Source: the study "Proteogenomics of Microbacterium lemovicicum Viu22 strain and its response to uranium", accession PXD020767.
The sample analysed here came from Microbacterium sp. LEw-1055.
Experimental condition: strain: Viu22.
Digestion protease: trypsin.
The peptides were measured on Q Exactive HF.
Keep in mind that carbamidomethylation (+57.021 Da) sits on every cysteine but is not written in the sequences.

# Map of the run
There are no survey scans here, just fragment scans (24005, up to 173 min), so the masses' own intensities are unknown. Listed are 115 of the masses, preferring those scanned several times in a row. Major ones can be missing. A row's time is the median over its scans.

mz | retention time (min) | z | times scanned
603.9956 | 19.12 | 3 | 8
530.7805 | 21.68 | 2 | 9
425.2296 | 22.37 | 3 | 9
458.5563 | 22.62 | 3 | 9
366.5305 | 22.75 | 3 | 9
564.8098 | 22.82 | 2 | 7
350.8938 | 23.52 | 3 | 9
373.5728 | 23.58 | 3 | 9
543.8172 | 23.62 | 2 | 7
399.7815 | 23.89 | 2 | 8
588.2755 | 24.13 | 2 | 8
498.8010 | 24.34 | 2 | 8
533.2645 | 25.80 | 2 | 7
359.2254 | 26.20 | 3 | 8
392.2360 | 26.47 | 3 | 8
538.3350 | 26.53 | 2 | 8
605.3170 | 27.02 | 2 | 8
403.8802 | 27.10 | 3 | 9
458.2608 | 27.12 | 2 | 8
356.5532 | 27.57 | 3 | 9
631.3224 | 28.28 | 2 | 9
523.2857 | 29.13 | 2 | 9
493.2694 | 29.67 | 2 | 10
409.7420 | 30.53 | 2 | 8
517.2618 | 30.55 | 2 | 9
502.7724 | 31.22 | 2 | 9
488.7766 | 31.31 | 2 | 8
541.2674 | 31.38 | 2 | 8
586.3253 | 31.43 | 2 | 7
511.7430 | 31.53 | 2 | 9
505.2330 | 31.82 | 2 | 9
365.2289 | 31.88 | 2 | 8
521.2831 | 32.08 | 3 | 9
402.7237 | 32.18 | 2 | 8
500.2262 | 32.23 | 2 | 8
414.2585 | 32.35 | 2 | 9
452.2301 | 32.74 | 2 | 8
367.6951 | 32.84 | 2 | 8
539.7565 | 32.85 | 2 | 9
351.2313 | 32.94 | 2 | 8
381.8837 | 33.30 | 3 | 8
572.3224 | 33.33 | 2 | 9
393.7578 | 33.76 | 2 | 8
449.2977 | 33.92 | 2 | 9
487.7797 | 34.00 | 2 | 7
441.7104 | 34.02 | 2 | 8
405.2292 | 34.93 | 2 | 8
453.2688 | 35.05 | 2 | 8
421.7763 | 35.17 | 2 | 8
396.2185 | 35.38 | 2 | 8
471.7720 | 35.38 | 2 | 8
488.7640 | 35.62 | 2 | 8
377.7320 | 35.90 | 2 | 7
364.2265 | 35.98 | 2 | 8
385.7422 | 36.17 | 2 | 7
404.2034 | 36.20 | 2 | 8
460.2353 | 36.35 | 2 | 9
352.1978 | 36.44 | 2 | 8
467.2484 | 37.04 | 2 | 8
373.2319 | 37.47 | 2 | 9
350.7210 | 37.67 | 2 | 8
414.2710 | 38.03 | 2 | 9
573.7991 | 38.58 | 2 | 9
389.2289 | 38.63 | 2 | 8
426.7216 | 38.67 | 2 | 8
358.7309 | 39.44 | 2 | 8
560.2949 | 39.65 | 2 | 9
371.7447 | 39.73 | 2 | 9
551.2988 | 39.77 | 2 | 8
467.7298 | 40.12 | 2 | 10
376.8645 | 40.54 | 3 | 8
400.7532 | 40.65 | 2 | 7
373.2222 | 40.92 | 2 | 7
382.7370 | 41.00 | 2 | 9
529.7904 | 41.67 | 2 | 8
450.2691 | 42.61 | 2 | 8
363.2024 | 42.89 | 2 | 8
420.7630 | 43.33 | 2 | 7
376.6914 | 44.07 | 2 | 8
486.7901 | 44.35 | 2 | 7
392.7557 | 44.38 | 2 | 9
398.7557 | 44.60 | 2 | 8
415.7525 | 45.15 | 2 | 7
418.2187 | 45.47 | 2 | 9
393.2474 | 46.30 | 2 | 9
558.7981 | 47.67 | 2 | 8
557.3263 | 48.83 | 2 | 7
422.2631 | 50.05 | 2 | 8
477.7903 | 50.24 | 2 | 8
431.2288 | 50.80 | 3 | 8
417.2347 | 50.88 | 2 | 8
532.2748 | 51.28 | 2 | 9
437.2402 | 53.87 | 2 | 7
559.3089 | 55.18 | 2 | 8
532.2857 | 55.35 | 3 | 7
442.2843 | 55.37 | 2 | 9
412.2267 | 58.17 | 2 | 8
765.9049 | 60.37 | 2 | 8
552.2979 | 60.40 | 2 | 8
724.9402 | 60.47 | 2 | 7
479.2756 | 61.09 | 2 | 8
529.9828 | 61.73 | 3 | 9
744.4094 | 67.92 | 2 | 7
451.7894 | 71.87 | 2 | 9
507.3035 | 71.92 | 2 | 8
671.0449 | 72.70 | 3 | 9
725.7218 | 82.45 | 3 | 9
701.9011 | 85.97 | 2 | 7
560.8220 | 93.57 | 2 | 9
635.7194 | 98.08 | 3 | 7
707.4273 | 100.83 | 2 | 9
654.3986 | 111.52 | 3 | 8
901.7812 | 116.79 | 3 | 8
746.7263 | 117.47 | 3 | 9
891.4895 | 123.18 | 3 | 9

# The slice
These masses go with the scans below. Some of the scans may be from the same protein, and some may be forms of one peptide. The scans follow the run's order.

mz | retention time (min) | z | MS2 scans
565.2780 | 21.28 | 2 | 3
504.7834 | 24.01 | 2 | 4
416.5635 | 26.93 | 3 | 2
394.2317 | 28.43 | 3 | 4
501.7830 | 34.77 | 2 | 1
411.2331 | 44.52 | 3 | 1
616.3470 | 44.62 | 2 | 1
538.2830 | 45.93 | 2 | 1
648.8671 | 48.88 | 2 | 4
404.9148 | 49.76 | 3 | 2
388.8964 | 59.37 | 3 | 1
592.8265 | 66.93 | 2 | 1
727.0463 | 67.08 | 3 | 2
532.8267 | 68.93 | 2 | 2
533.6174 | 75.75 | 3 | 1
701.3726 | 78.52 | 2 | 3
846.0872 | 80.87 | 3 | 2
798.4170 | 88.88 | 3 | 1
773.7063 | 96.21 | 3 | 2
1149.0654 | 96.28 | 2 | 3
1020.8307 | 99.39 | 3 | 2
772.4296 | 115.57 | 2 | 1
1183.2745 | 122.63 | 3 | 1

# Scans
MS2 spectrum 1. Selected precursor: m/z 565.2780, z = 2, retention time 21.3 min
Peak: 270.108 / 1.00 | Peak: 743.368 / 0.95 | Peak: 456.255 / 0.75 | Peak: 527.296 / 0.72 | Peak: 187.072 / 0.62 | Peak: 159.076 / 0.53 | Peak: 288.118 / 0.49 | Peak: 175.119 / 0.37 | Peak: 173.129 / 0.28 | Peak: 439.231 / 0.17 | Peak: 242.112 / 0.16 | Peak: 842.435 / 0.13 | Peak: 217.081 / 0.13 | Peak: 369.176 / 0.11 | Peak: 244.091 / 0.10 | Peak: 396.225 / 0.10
Fragment annotation:
| m/z | ion |
|---|---|
| 159.076 | a2 |
| 175.119 | y1 |
| 187.072 | b2 |
| 217.081 | internal-SE |
| 270.108 | b3-H2O |
| 288.118 | b3 |
| 369.176 | b4-H2O |
| 439.231 | y4-NH3 |
| 456.255 | y4 |
| 527.296 | y5 |
| 743.368 | y7 |
| 842.435 | y8 |
Proposed sequence: DATVSEAPPSR, probability 99%

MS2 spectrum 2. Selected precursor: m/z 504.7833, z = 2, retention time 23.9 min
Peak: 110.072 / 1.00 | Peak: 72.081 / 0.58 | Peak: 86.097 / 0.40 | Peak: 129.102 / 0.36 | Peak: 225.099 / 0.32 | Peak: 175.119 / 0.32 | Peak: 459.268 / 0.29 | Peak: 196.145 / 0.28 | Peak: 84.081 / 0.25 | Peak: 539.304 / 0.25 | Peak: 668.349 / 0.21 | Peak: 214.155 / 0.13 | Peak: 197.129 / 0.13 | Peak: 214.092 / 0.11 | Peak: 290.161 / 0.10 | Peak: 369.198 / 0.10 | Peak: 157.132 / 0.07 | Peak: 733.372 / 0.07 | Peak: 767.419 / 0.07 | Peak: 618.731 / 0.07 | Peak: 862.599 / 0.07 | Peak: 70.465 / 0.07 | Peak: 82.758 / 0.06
Fragment annotation:
| m/z | ion |
|---|---|
| 72.081 | immonium V |
| 86.097 | immonium L/I |
| 110.072 | immonium H |
| 175.119 | y1 |
| 214.155 | a2 |
| 369.198 | y3 |
| 539.304 | y5 |
| 668.349 | y6 |
| 767.419 | y7 |
Proposed sequence: QLVEGIGHR, probability 99%

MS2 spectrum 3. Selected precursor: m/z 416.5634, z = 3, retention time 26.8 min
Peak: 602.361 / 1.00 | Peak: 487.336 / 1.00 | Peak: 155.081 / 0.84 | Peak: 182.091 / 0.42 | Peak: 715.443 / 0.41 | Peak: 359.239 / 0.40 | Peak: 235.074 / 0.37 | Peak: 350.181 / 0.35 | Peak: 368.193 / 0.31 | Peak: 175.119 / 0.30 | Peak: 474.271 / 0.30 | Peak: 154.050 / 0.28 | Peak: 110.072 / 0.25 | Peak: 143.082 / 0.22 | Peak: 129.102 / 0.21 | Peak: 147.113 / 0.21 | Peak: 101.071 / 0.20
Fragment annotation:
| m/z | ion |
|---|---|
| 101.071 | a1 |
| 129.102 | y1-H2O |
| 147.113 | y1 |
| 182.091 | b2-H2O |
| 235.074 | internal-SM[+15.9949] |
| 368.193 | b4-H2O |
| 487.336 | y4 |
| 602.361 | y5 |
| 715.443 | y6 |
Proposed sequence: QAVSM[+15.9949]IDAIRK, probability 90%

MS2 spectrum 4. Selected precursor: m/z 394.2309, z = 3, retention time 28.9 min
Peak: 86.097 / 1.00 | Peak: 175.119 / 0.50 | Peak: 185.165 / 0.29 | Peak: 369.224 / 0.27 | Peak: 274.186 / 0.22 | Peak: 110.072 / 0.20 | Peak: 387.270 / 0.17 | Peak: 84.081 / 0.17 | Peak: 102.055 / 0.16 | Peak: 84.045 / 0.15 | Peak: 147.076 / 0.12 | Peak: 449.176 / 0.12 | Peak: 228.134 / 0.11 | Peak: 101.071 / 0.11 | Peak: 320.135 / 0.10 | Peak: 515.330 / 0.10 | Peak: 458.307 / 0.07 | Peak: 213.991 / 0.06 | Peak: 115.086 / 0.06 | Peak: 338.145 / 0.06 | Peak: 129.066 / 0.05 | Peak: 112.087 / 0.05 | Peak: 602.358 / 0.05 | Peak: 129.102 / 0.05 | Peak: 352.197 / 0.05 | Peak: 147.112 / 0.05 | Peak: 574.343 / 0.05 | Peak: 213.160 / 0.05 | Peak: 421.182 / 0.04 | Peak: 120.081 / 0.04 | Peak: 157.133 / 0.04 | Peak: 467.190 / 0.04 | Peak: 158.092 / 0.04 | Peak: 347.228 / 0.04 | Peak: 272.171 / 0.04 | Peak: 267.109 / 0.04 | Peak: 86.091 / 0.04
Fragment annotation: none
Proposed sequence: no peptide assigned
Some peaks fit a peptide that may have been co-isolated: EAHEISGALVR [z=3] - y1 175.119, y2 274.186, b3 338.145, y3 387.270, y4 458.307, b4 467.190, y5 515.330, y6 602.358

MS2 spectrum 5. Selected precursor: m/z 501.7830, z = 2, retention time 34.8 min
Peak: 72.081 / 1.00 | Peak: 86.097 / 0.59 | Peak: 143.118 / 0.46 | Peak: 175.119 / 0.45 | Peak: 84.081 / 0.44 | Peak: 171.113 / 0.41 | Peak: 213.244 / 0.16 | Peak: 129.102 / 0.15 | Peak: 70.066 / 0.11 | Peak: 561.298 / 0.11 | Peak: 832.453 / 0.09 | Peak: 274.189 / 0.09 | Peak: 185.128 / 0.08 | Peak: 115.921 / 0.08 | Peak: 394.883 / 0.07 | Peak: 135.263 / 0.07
Fragment annotation:
| m/z | ion |
|---|---|
| 72.081 | immonium V |
| 86.097 | immonium L/I |
| 143.118 | a2 |
| 171.113 | b2 |
| 175.119 | y1 |
| 185.128 | internal-LA |
| 274.189 | y2 |
| 561.298 | y5 |
| 832.453 | y8 |
Proposed sequence: VAASLASEVR, probability 90%

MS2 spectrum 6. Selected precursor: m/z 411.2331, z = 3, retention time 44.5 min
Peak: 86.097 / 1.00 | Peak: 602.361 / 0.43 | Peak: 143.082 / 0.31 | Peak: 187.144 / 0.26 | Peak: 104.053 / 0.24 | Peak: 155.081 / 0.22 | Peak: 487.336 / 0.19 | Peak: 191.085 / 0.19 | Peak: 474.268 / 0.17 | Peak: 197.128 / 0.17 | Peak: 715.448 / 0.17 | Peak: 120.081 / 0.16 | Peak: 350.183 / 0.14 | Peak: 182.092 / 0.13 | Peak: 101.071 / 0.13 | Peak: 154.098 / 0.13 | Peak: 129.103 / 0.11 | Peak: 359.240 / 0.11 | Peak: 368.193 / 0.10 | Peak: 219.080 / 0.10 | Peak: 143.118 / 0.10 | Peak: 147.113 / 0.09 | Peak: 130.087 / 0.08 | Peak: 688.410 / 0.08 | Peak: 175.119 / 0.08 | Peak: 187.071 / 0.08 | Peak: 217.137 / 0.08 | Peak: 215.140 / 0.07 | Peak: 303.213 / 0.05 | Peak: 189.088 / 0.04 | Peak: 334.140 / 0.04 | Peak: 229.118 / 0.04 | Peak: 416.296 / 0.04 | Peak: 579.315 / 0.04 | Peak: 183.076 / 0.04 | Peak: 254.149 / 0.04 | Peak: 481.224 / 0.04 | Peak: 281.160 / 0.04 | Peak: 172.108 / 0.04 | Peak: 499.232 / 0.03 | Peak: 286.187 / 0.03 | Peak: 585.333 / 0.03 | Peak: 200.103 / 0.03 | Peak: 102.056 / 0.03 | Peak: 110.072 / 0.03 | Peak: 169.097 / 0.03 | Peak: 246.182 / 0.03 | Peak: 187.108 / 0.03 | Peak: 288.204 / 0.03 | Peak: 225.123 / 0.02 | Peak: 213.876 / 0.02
Compared with scan 3, the neutral mass is about 15.99 Da lighter. Shared peaks include scan 3's y1, y4, y5 and y6.
Fragment annotation:
| m/z | ion |
|---|---|
| 86.097 | immonium L/I |
| 101.071 | a1 |
| 104.053 | immonium M |
| 129.103 | y1-H2O |
| 130.087 | y1-NH3 |
| 147.113 | y1 |
| 169.097 | internal-VS-H2O |
| 172.108 | a2 |
| 182.092 | b2-H2O |
| 183.076 | b2-NH3 |
| 187.071 | internal-DA |
| 187.108 | internal-VS |
| 191.085 | internal-SM-CO |
| 200.103 | b2 |
| 219.080 | internal-SM |
| 229.118 | internal-ID |
| 281.160 | b3-H2O |
| 286.187 | y2-NH3 |
| 303.213 | y2 |
| 368.193 | b4-H2O |
| 416.296 | y3 |
| 487.336 | y4 |
| 499.232 | b5-H2O |
| 585.333 | y5-NH3 |
| 602.361 | y5 |
| 715.448 | y6 |
Proposed sequence: QAVSMIDAIRK, probability 99%

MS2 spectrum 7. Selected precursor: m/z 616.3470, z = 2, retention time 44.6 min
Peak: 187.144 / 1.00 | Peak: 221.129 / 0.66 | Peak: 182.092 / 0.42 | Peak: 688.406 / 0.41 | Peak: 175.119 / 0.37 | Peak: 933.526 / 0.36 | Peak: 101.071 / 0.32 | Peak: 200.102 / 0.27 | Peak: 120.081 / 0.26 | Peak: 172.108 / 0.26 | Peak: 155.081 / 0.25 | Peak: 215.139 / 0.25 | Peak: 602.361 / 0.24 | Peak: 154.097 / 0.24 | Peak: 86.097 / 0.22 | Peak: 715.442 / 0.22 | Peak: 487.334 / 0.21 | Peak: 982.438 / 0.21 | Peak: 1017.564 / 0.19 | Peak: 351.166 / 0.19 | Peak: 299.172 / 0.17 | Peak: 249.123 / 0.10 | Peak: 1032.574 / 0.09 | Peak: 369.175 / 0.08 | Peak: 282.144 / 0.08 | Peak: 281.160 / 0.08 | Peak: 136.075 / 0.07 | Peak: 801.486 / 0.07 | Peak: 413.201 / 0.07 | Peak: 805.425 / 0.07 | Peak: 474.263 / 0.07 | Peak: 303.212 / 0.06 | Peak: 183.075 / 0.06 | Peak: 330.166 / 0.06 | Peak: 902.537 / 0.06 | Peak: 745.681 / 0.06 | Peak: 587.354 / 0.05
Same neutral mass as scan 6, at another charge and at about the same time. Recurring here: scan 6's b2, y2, y4, y5 and y6.
Fragment annotation:
| m/z | ion |
|---|---|
| 86.097 | immonium L/I |
| 101.071 | a1 |
| 172.108 | a2 |
| 182.092 | b2-H2O |
| 183.075 | b2-NH3 |
| 200.102 | b2 |
| 281.160 | b3-H2O |
| 282.144 | b3-NH3 |
| 299.172 | b3 |
| 303.212 | y2 |
| 369.175 | b4-NH3 |
| 487.334 | y4 |
| 602.361 | y5 |
| 715.442 | y6 |
| 933.526 | y8 |
| 1032.574 | y9 |
Proposed sequence: QAVSMIDAIRK, probability 99%
Probably mixed in: TLDTLGSLAGKR [z=2] - y1 175.119, b2 215.139, b3 330.166, y7 688.406, y8 801.486, y9 902.537, y10 1017.564

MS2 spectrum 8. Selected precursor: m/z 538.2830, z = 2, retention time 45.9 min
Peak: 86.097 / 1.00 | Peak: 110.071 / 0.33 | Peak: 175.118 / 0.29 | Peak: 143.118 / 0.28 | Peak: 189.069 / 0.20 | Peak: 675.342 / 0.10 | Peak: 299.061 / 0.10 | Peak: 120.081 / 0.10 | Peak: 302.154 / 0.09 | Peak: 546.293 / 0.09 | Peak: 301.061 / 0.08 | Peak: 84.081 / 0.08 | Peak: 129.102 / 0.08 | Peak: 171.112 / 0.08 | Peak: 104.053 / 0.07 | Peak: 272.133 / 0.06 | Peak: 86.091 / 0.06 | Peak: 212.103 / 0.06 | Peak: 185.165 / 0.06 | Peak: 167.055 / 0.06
Fragment annotation:
| m/z | ion |
|---|---|
| 86.097 | immonium L/I |
| 104.053 | immonium M |
| 143.118 | internal-GL-CO |
| 171.112 | internal-GL |
| 175.118 | y1 |
| 189.069 | b2 |
| 272.133 | y2-NH3 |
| 302.154 | b3 |
| 546.293 | y5 |
| 675.342 | y6 |
Proposed sequence: MGLVEVSANR, probability 99%

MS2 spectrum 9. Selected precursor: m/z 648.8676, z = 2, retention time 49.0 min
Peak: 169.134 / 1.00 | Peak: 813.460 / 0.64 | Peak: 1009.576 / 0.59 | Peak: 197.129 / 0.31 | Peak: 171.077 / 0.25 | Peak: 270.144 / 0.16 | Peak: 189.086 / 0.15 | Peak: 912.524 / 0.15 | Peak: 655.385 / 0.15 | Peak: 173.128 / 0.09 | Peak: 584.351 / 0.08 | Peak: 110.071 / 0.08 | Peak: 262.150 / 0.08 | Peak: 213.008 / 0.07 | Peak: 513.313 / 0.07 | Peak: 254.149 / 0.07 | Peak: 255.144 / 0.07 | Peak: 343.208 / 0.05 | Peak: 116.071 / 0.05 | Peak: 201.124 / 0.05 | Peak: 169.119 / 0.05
Fragment annotation:
| m/z | ion |
|---|---|
| 169.134 | internal-VP-CO |
| 171.077 | b2-H2O |
| 173.128 | internal-TV-CO |
| 189.086 | b2 |
| 197.129 | internal-VP |
| 201.124 | internal-TV |
| 254.149 | internal-PVG |
| 255.144 | y2-NH3 |
| 270.144 | b3-H2O |
| 343.208 | y3 |
| 513.313 | y5 |
| 584.351 | y6 |
| 655.385 | y7 |
| 813.460 | y9 |
| 912.524 | y10 |
| 1009.576 | y11 |
Proposed sequence: STVPVGTAAGLAPR, probability 99%

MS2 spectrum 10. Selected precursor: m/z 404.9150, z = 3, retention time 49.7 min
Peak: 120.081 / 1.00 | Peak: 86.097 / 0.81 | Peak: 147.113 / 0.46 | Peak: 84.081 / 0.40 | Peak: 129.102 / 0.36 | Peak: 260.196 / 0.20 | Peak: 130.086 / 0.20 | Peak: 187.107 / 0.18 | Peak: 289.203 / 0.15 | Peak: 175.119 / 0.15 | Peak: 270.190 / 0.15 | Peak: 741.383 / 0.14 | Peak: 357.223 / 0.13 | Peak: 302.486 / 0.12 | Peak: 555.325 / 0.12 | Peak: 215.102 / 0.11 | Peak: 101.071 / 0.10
Fragment annotation:
| m/z | ion |
|---|---|
| 84.081 | immonium K-NH3 |
| 86.097 | immonium L/I |
| 129.102 | y1-H2O |
| 130.086 | y1-NH3 |
| 147.113 | y1 |
| 187.107 | internal-DV-CO |
| 215.102 | internal-DV |
| 260.196 | y2 |
| 270.190 | b2 |
| 555.325 | b5 |
| 741.383 | b7 |
Proposed sequence: LREVGADVLLK, probability 99%

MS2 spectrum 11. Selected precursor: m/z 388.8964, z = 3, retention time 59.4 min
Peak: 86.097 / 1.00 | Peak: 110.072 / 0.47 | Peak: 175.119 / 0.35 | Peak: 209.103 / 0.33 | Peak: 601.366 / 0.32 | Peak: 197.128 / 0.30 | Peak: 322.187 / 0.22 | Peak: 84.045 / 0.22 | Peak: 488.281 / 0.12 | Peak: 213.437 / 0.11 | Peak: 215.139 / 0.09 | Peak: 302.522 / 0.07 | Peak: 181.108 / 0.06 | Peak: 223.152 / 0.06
Fragment annotation:
| m/z | ion |
|---|---|
| 84.045 | immonium E-H2O |
| 86.097 | immonium L/I |
| 110.072 | immonium H |
| 175.119 | y1 |
| 181.108 | internal-AH-CO |
| 209.103 | internal-AH |
| 215.139 | a2 |
| 322.187 | internal-LAH |
| 488.281 | y4 |
| 601.366 | y5 |
Proposed sequence: ELLAHLVVDR, probability 85%

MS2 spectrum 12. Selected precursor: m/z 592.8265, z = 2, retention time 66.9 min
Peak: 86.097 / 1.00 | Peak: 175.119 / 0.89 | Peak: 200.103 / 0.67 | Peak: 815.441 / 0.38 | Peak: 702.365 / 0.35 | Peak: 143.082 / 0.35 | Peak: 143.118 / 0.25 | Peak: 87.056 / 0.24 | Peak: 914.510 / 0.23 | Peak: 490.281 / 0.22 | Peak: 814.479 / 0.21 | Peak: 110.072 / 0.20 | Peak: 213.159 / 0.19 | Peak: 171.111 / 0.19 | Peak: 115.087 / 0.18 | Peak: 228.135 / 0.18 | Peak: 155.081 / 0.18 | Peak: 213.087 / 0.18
Fragment annotation:
| m/z | ion |
|---|---|
| 86.097 | immonium L/I |
| 115.087 | a2 |
| 143.082 | b2 |
| 143.118 | internal-AV-CO |
| 171.111 | internal-AV |
| 175.119 | y1 |
| 200.103 | b3 |
| 213.087 | internal-PD |
| 213.159 | internal-VL |
| 228.135 | internal-GAV |
| 490.281 | y4 |
| 702.365 | y6 |
| 815.441 | y7 |
| 914.510 | y8 |
Proposed sequence: AAGAVLPDMIAR, probability 99%

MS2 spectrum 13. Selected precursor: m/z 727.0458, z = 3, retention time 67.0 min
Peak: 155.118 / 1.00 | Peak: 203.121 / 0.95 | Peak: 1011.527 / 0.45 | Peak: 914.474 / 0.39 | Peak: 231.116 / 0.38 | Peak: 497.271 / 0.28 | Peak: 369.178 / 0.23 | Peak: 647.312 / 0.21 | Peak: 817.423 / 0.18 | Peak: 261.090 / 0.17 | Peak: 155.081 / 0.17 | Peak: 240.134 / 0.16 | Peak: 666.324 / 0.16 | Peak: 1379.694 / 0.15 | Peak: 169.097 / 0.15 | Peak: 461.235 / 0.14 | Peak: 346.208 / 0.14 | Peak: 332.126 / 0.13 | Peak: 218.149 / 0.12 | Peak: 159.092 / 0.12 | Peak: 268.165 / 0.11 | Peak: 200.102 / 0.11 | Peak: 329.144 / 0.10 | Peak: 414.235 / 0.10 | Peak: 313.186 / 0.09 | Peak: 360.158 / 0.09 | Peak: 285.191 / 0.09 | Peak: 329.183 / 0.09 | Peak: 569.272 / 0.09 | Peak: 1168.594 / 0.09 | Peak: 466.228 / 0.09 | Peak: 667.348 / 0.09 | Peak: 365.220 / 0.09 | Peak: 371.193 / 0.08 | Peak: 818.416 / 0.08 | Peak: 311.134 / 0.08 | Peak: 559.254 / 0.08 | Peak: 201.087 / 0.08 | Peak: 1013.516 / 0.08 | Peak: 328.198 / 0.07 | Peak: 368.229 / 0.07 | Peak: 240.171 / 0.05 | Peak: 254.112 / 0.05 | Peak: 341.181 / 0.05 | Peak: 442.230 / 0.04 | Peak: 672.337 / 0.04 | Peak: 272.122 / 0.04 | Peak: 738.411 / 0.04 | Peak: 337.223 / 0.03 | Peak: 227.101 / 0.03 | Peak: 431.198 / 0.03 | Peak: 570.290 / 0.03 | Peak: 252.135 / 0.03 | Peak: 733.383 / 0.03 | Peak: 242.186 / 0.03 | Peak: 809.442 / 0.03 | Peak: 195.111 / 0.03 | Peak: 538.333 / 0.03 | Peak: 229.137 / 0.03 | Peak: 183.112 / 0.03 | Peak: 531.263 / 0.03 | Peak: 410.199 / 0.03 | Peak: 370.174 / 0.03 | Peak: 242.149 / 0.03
Fragment annotation:
| m/z | ion |
|---|---|
| 155.081 | internal-PG |
| 159.092 | immonium W |
| 169.097 | internal-PA |
| 195.111 | internal-PP |
| 200.102 | internal-QA |
| 201.087 | internal-EA |
| 203.121 | a2 |
| 218.149 | y2 |
| 227.101 | internal-EP |
| 231.116 | b2 |
| 240.134 | internal-PAA |
| 242.149 | internal-AGI |
| 242.186 | internal-IK |
| 252.135 | internal-PPG |
| 254.112 | internal-EAA-H2O |
| 261.090 | internal-ME |
| 268.165 | internal-PGI |
| 272.122 | internal-EAA |
| 313.186 | internal-AAGI |
| 328.198 | y3-H2O |
| 329.144 | internal-EAAG |
| 329.183 | y3-NH3 |
| 332.126 | internal-MEA |
| 346.208 | y3 |
| 360.158 | b3 |
| 365.220 | internal-PPGI |
| 368.229 | internal-KPAA |
| 369.178 | internal-PAAE |
| 431.198 | b4 |
| 461.235 | y4 |
| 466.228 | internal-PAAEP |
| 559.254 | b6 |
| 569.272 | internal-PGIWD |
| 647.312 | y5 |
| 666.324 | internal-PPGIWD |
| 672.337 | b7 |
| 817.423 | y7 |
| 914.474 | y8 |
| 1011.527 | y9 |
| 1168.594 | b12 |
| 1379.694 | y13 |
Proposed sequence: VMEAAGIKPAAEPPGIWDQAK, probability 99%

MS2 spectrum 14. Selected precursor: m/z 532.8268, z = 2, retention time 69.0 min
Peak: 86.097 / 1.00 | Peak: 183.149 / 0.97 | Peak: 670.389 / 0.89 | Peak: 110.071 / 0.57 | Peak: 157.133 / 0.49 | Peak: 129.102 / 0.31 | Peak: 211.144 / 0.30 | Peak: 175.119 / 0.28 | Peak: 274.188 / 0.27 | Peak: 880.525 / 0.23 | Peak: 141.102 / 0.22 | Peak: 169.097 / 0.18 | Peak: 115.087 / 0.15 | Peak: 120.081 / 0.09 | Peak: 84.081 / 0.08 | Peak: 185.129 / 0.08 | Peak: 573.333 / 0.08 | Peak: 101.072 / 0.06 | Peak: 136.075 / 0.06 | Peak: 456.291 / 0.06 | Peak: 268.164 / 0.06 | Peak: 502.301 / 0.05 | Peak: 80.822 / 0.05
Fragment annotation:
| m/z | ion |
|---|---|
| 86.097 | immonium L/I |
| 141.102 | internal-PA-CO |
| 157.133 | a2 |
| 169.097 | internal-PA |
| 175.119 | y1 |
| 183.149 | internal-LP-CO |
| 185.129 | b2 |
| 211.144 | internal-LP |
| 268.164 | internal-PAV |
| 274.188 | y2 |
| 502.301 | y4 |
| 573.333 | y5 |
| 670.389 | y6 |
| 880.525 | y8 |
Proposed sequence: ALPLPAVEVR, probability 99%

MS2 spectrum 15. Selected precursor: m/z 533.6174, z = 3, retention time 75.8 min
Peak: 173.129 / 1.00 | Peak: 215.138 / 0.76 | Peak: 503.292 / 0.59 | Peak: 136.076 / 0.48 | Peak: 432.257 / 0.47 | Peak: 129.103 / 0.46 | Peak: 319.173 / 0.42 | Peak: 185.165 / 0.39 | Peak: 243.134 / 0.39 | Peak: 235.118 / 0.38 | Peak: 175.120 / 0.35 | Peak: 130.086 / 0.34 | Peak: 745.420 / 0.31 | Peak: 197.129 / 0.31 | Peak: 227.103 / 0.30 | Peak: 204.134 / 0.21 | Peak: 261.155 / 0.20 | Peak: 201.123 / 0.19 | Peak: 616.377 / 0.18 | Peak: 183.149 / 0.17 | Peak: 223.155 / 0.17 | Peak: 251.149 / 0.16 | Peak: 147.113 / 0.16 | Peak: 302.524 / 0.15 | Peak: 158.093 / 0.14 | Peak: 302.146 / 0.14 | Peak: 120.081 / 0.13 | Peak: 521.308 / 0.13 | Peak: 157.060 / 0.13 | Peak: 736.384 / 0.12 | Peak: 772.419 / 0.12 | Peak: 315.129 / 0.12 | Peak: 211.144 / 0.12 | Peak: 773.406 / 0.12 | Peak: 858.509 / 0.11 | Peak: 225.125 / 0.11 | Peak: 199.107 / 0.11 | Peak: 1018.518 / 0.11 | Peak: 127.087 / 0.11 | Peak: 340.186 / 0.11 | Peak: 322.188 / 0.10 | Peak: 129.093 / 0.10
Fragment annotation:
| m/z | ion |
|---|---|
| 158.093 | y1-NH3 |
| 173.129 | a2 |
| 175.120 | y1 |
| 201.123 | b2 |
| 302.146 | y3-NH3 |
| 315.129 | internal-AEN |
| 319.173 | y3 |
| 340.186 | internal-PEL |
| 432.257 | y4 |
| 503.292 | y5 |
| 616.377 | y6 |
| 745.420 | y7 |
| 858.509 | y8 |
Proposed sequence: TVAENPELELALGSR, probability 99%

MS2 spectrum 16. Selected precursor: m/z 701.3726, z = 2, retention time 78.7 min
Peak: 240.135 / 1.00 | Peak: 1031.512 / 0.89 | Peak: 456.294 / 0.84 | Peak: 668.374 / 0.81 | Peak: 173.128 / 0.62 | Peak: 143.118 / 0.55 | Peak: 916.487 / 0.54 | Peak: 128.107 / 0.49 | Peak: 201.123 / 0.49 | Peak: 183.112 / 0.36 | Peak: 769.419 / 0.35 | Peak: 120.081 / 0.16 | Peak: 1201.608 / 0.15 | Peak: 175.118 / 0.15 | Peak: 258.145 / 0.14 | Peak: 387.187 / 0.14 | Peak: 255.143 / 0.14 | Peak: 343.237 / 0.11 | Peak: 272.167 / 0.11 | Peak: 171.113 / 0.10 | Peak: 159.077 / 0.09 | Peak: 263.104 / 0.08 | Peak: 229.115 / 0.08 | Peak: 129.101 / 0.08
Fragment annotation:
| m/z | ion |
|---|---|
| 120.081 | immonium F |
| 143.118 | internal-GI-CO |
| 159.077 | internal-TG |
| 171.113 | internal-GI |
| 173.128 | a2 |
| 175.118 | y1 |
| 183.112 | b2-H2O |
| 201.123 | b2 |
| 240.135 | b3-H2O |
| 255.143 | y2-NH3 |
| 258.145 | b3 |
| 263.104 | internal-DF |
| 272.167 | y2 |
| 387.187 | internal-TGID |
| 456.294 | y4 |
| 668.374 | y6 |
| 769.419 | y7 |
| 916.487 | y8 |
| 1031.512 | y9 |
| 1201.608 | y11 |
Proposed sequence: VTGIDFTPDIAPR, probability 99%

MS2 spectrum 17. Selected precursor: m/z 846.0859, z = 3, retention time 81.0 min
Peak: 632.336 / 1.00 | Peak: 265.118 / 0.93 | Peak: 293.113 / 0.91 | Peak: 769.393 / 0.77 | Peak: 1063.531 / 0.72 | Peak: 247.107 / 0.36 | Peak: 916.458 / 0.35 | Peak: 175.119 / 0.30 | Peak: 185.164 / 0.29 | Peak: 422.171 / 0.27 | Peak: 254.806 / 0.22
Fragment annotation:
| m/z | ion |
|---|---|
| 175.119 | y1 |
| 265.118 | a2 |
| 293.113 | b2 |
| 422.171 | b3-H2O |
| 632.336 | y5 |
| 769.393 | y6 |
| 916.458 | y7 |
| 1063.531 | y8 |
Proposed sequence: EYFLQHVNQNTVFFHSLQER, probability 90%

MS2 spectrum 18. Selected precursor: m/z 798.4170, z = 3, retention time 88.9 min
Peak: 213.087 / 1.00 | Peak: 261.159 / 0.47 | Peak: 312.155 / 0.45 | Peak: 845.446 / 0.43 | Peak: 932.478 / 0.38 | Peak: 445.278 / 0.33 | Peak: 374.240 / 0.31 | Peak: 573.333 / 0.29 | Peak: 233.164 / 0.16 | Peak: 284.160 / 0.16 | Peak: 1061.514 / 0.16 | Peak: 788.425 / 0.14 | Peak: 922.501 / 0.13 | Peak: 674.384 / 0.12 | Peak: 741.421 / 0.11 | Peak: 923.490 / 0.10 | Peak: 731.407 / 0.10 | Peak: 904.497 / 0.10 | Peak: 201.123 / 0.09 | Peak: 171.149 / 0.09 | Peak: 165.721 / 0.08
Fragment annotation:
| m/z | ion |
|---|---|
| 213.087 | internal-PD |
| 233.164 | a2 |
| 261.159 | b2 |
| 312.155 | internal-PDV |
| 374.240 | y3 |
| 445.278 | y4 |
| 573.333 | y6 |
| 674.384 | y7 |
| 731.407 | y8 |
| 741.421 | b7-H2O |
| 788.425 | y9 |
| 845.446 | y10 |
| 904.497 | b8-H2O |
| 922.501 | b8 |
| 932.478 | y11 |
| 1061.514 | y12 |
Proposed sequence: FLVQGTLYPDVVESGGGTGAANIK, probability 90%

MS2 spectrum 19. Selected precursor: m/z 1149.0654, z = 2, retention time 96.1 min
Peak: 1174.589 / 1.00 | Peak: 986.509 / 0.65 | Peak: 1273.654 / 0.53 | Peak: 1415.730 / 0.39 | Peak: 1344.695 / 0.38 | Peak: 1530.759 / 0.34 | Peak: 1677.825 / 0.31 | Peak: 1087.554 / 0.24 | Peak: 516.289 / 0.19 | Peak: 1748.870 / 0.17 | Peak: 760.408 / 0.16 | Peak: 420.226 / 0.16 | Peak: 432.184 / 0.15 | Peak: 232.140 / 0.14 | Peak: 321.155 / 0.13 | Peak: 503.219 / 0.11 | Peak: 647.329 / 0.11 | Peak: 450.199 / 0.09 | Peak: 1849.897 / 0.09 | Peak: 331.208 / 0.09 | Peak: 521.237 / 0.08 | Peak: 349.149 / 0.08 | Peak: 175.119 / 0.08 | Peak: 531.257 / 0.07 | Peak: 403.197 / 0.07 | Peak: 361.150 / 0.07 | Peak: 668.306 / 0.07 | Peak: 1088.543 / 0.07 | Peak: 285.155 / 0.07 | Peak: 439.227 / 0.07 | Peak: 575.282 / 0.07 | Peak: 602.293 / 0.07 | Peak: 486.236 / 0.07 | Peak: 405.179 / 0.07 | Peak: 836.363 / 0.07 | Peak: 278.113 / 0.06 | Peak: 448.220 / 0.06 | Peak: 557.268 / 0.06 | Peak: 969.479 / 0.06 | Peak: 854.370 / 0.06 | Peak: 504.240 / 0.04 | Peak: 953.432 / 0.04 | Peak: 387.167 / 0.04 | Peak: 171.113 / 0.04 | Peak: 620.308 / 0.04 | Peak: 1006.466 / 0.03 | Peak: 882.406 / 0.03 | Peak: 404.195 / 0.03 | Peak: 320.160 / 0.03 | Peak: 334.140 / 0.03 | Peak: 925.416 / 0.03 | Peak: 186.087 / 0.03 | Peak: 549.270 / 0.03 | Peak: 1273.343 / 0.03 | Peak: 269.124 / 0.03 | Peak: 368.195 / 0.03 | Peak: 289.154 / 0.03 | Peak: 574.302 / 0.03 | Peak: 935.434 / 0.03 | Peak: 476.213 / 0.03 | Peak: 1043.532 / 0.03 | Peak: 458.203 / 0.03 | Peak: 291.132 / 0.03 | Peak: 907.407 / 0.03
Fragment annotation:
| m/z | ion |
|---|---|
| 171.113 | b2 |
| 175.119 | y1 |
| 186.087 | internal-GQ |
| 232.140 | y2 |
| 278.113 | internal-GGY |
| 285.155 | b4 |
| 320.160 | internal-TAF |
| 331.208 | y3 |
| 334.140 | internal-AFD |
| 349.149 | internal-AGGY |
| 405.179 | internal-AFDA |
| 420.226 | a5 |
| 448.220 | b5 |
| 516.289 | y5 |
| 531.257 | b6-H2O |
| 549.270 | b6 |
| 602.293 | b7-H2O |
| 620.308 | b7 |
| 647.329 | y6 |
| 760.408 | y7 |
| 882.406 | b9 |
| 935.434 | b10-H2O |
| 953.432 | b10 |
| 969.479 | y9-NH3 |
| 986.509 | y9 |
| 1006.466 | b11-H2O |
| 1087.554 | y10 |
| 1174.589 | y11 |
| 1273.654 | y12 |
| 1344.695 | y13 |
| 1415.730 | y14 |
| 1530.759 | y15 |
| 1677.825 | y16 |
| 1748.870 | y17 |
| 1849.897 | y18 |
Proposed sequence: VAGGYTAFDAAVSTPELMGQVGR, probability 99%

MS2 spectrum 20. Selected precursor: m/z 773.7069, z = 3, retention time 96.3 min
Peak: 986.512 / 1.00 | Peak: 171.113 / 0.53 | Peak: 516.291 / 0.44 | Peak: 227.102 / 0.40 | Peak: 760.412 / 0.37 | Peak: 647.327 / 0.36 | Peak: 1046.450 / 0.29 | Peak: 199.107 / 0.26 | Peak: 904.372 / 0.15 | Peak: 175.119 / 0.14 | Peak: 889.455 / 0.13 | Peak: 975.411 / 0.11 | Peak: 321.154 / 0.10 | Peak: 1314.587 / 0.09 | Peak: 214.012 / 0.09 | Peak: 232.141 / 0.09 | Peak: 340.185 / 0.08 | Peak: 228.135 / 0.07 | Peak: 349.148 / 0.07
Against scan 19, this peptide measures about 21.98 Da heavier. The peaks in common include scan 19's b2, y1, y2, y5, y6, y7 and y9. Moved by the same mass: scan 19's b9 to 904.372, b10 to 975.411.
Fragment annotation:
| m/z | ion |
|---|---|
| 171.113 | b2 |
| 175.119 | y1 |
| 199.107 | internal-TP |
| 227.102 | internal-PE |
| 228.135 | b3 |
| 232.141 | y2 |
| 340.185 | internal-PEL |
| 349.148 | internal-AGGY |
| 516.291 | y5 |
| 647.327 | y6 |
| 760.412 | y7 |
| 889.455 | y8 |
| 904.372 | b9 |
| 975.411 | b10 |
| 986.512 | y9 |
| 1046.450 | b11 |
Proposed sequence: VAGGYTAFDAAVSTPELMGQVGR and a sodium ion in place of a proton (+21.982 Da), position not fixed by the fragments, probability 90%

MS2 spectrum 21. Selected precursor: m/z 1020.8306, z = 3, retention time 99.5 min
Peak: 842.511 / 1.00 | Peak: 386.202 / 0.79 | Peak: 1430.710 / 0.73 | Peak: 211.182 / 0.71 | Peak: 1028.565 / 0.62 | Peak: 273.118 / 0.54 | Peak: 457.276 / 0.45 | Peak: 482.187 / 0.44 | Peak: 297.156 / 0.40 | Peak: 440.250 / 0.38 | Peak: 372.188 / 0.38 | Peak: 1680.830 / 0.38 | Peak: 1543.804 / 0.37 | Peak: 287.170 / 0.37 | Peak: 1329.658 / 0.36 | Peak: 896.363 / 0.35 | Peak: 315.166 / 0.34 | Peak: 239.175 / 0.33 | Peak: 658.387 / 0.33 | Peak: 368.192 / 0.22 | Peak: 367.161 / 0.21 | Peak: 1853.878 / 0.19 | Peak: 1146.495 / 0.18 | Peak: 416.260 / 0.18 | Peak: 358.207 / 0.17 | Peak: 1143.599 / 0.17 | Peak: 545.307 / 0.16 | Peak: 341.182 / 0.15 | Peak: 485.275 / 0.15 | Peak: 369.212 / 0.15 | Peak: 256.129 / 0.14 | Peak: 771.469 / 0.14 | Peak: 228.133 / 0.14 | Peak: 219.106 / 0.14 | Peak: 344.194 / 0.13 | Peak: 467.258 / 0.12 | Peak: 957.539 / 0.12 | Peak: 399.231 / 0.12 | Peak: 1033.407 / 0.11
Fragment annotation:
| m/z | ion |
|---|---|
| 228.133 | internal-GGL |
| 287.170 | a4 |
| 297.156 | b4-H2O |
| 315.166 | b4 |
| 344.194 | a5 |
| 367.161 | internal-PGPD |
| 372.188 | b5 |
| 399.231 | y3-NH3 |
| 416.260 | y3 |
| 457.276 | a6 |
| 467.258 | b6-H2O |
| 482.187 | internal-PGPDD |
| 485.275 | b6 |
| 545.307 | y4 |
| 658.387 | y5 |
| 771.469 | y6 |
| 842.511 | y7 |
| 957.539 | y8 |
| 1028.565 | y9 |
| 1143.599 | y10 |
| 1329.658 | y12 |
| 1430.710 | y13 |
| 1543.804 | y14 |
| 1680.830 | y15 |
Proposed sequence: AVSGGLPGPDDEIGDHLTGEDADALIEQIR, probability 99%

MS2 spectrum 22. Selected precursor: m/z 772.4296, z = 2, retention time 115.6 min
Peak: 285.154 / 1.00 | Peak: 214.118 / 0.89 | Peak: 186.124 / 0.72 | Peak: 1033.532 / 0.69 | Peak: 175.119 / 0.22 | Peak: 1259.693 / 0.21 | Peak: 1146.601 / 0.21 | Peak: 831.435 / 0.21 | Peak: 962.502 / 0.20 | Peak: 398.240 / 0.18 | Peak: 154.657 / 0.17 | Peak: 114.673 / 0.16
Fragment annotation:
| m/z | ion |
|---|---|
| 175.119 | y1 |
| 186.124 | a2 |
| 214.118 | b2 |
| 285.154 | b3 |
| 398.240 | b4 |
| 962.502 | y8 |
| 1033.532 | y9 |
| 1146.601 | y10 |
| 1259.693 | y11 |
Proposed sequence: NVALLAMEIATLER, probability 90%

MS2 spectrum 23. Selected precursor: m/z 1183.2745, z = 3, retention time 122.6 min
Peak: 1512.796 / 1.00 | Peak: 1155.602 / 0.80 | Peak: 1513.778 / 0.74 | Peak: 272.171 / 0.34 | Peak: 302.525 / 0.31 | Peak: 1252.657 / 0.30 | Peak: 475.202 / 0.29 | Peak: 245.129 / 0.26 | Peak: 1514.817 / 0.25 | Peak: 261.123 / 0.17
Fragment annotation:
| m/z | ion |
|---|---|
| 245.129 | internal-PF |
| 261.123 | internal-PY |
| 272.171 | y2 |
| 1155.602 | y11 |
| 1252.657 | b12 |
| 1512.796 | b14 |
Proposed sequence: KGEAEVTIVDPLPYMTYQPFLPEVAASSIEPR, probability 60%

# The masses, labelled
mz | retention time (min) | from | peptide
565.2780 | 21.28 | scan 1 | DATVSEAPPSR
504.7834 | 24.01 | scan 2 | QLVEGIGHR
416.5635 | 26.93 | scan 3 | QAVSM[+15.9949]IDAIRK
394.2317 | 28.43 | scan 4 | unknown
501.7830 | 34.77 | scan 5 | VAASLASEVR
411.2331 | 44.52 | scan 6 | QAVSMIDAIRK
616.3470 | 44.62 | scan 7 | QAVSMIDAIRK
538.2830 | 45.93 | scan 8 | MGLVEVSANR
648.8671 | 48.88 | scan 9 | STVPVGTAAGLAPR
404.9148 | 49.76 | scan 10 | LREVGADVLLK
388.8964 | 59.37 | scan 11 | ELLAHLVVDR
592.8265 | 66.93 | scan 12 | AAGAVLPDMIAR
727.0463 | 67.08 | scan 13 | VMEAAGIKPAAEPPGIWDQAK
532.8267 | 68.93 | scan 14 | ALPLPAVEVR
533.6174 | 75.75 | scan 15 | TVAENPELELALGSR
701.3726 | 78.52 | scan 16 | VTGIDFTPDIAPR
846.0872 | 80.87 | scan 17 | EYFLQHVNQNTVFFHSLQER
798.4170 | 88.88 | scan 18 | FLVQGTLYPDVVESGGGTGAANIK
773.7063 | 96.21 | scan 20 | VAGGYTAFDAAVSTPELMGQVGR and a sodium ion in place of a proton (+21.982 Da), position not fixed by the fragments
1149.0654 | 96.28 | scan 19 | VAGGYTAFDAAVSTPELMGQVGR
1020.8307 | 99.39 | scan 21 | AVSGGLPGPDDEIGDHLTGEDADALIEQIR
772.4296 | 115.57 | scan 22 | NVALLAMEIATLER
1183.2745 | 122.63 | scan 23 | KGEAEVTIVDPLPYMTYQPFLPEVAASSIEPR (uncertain)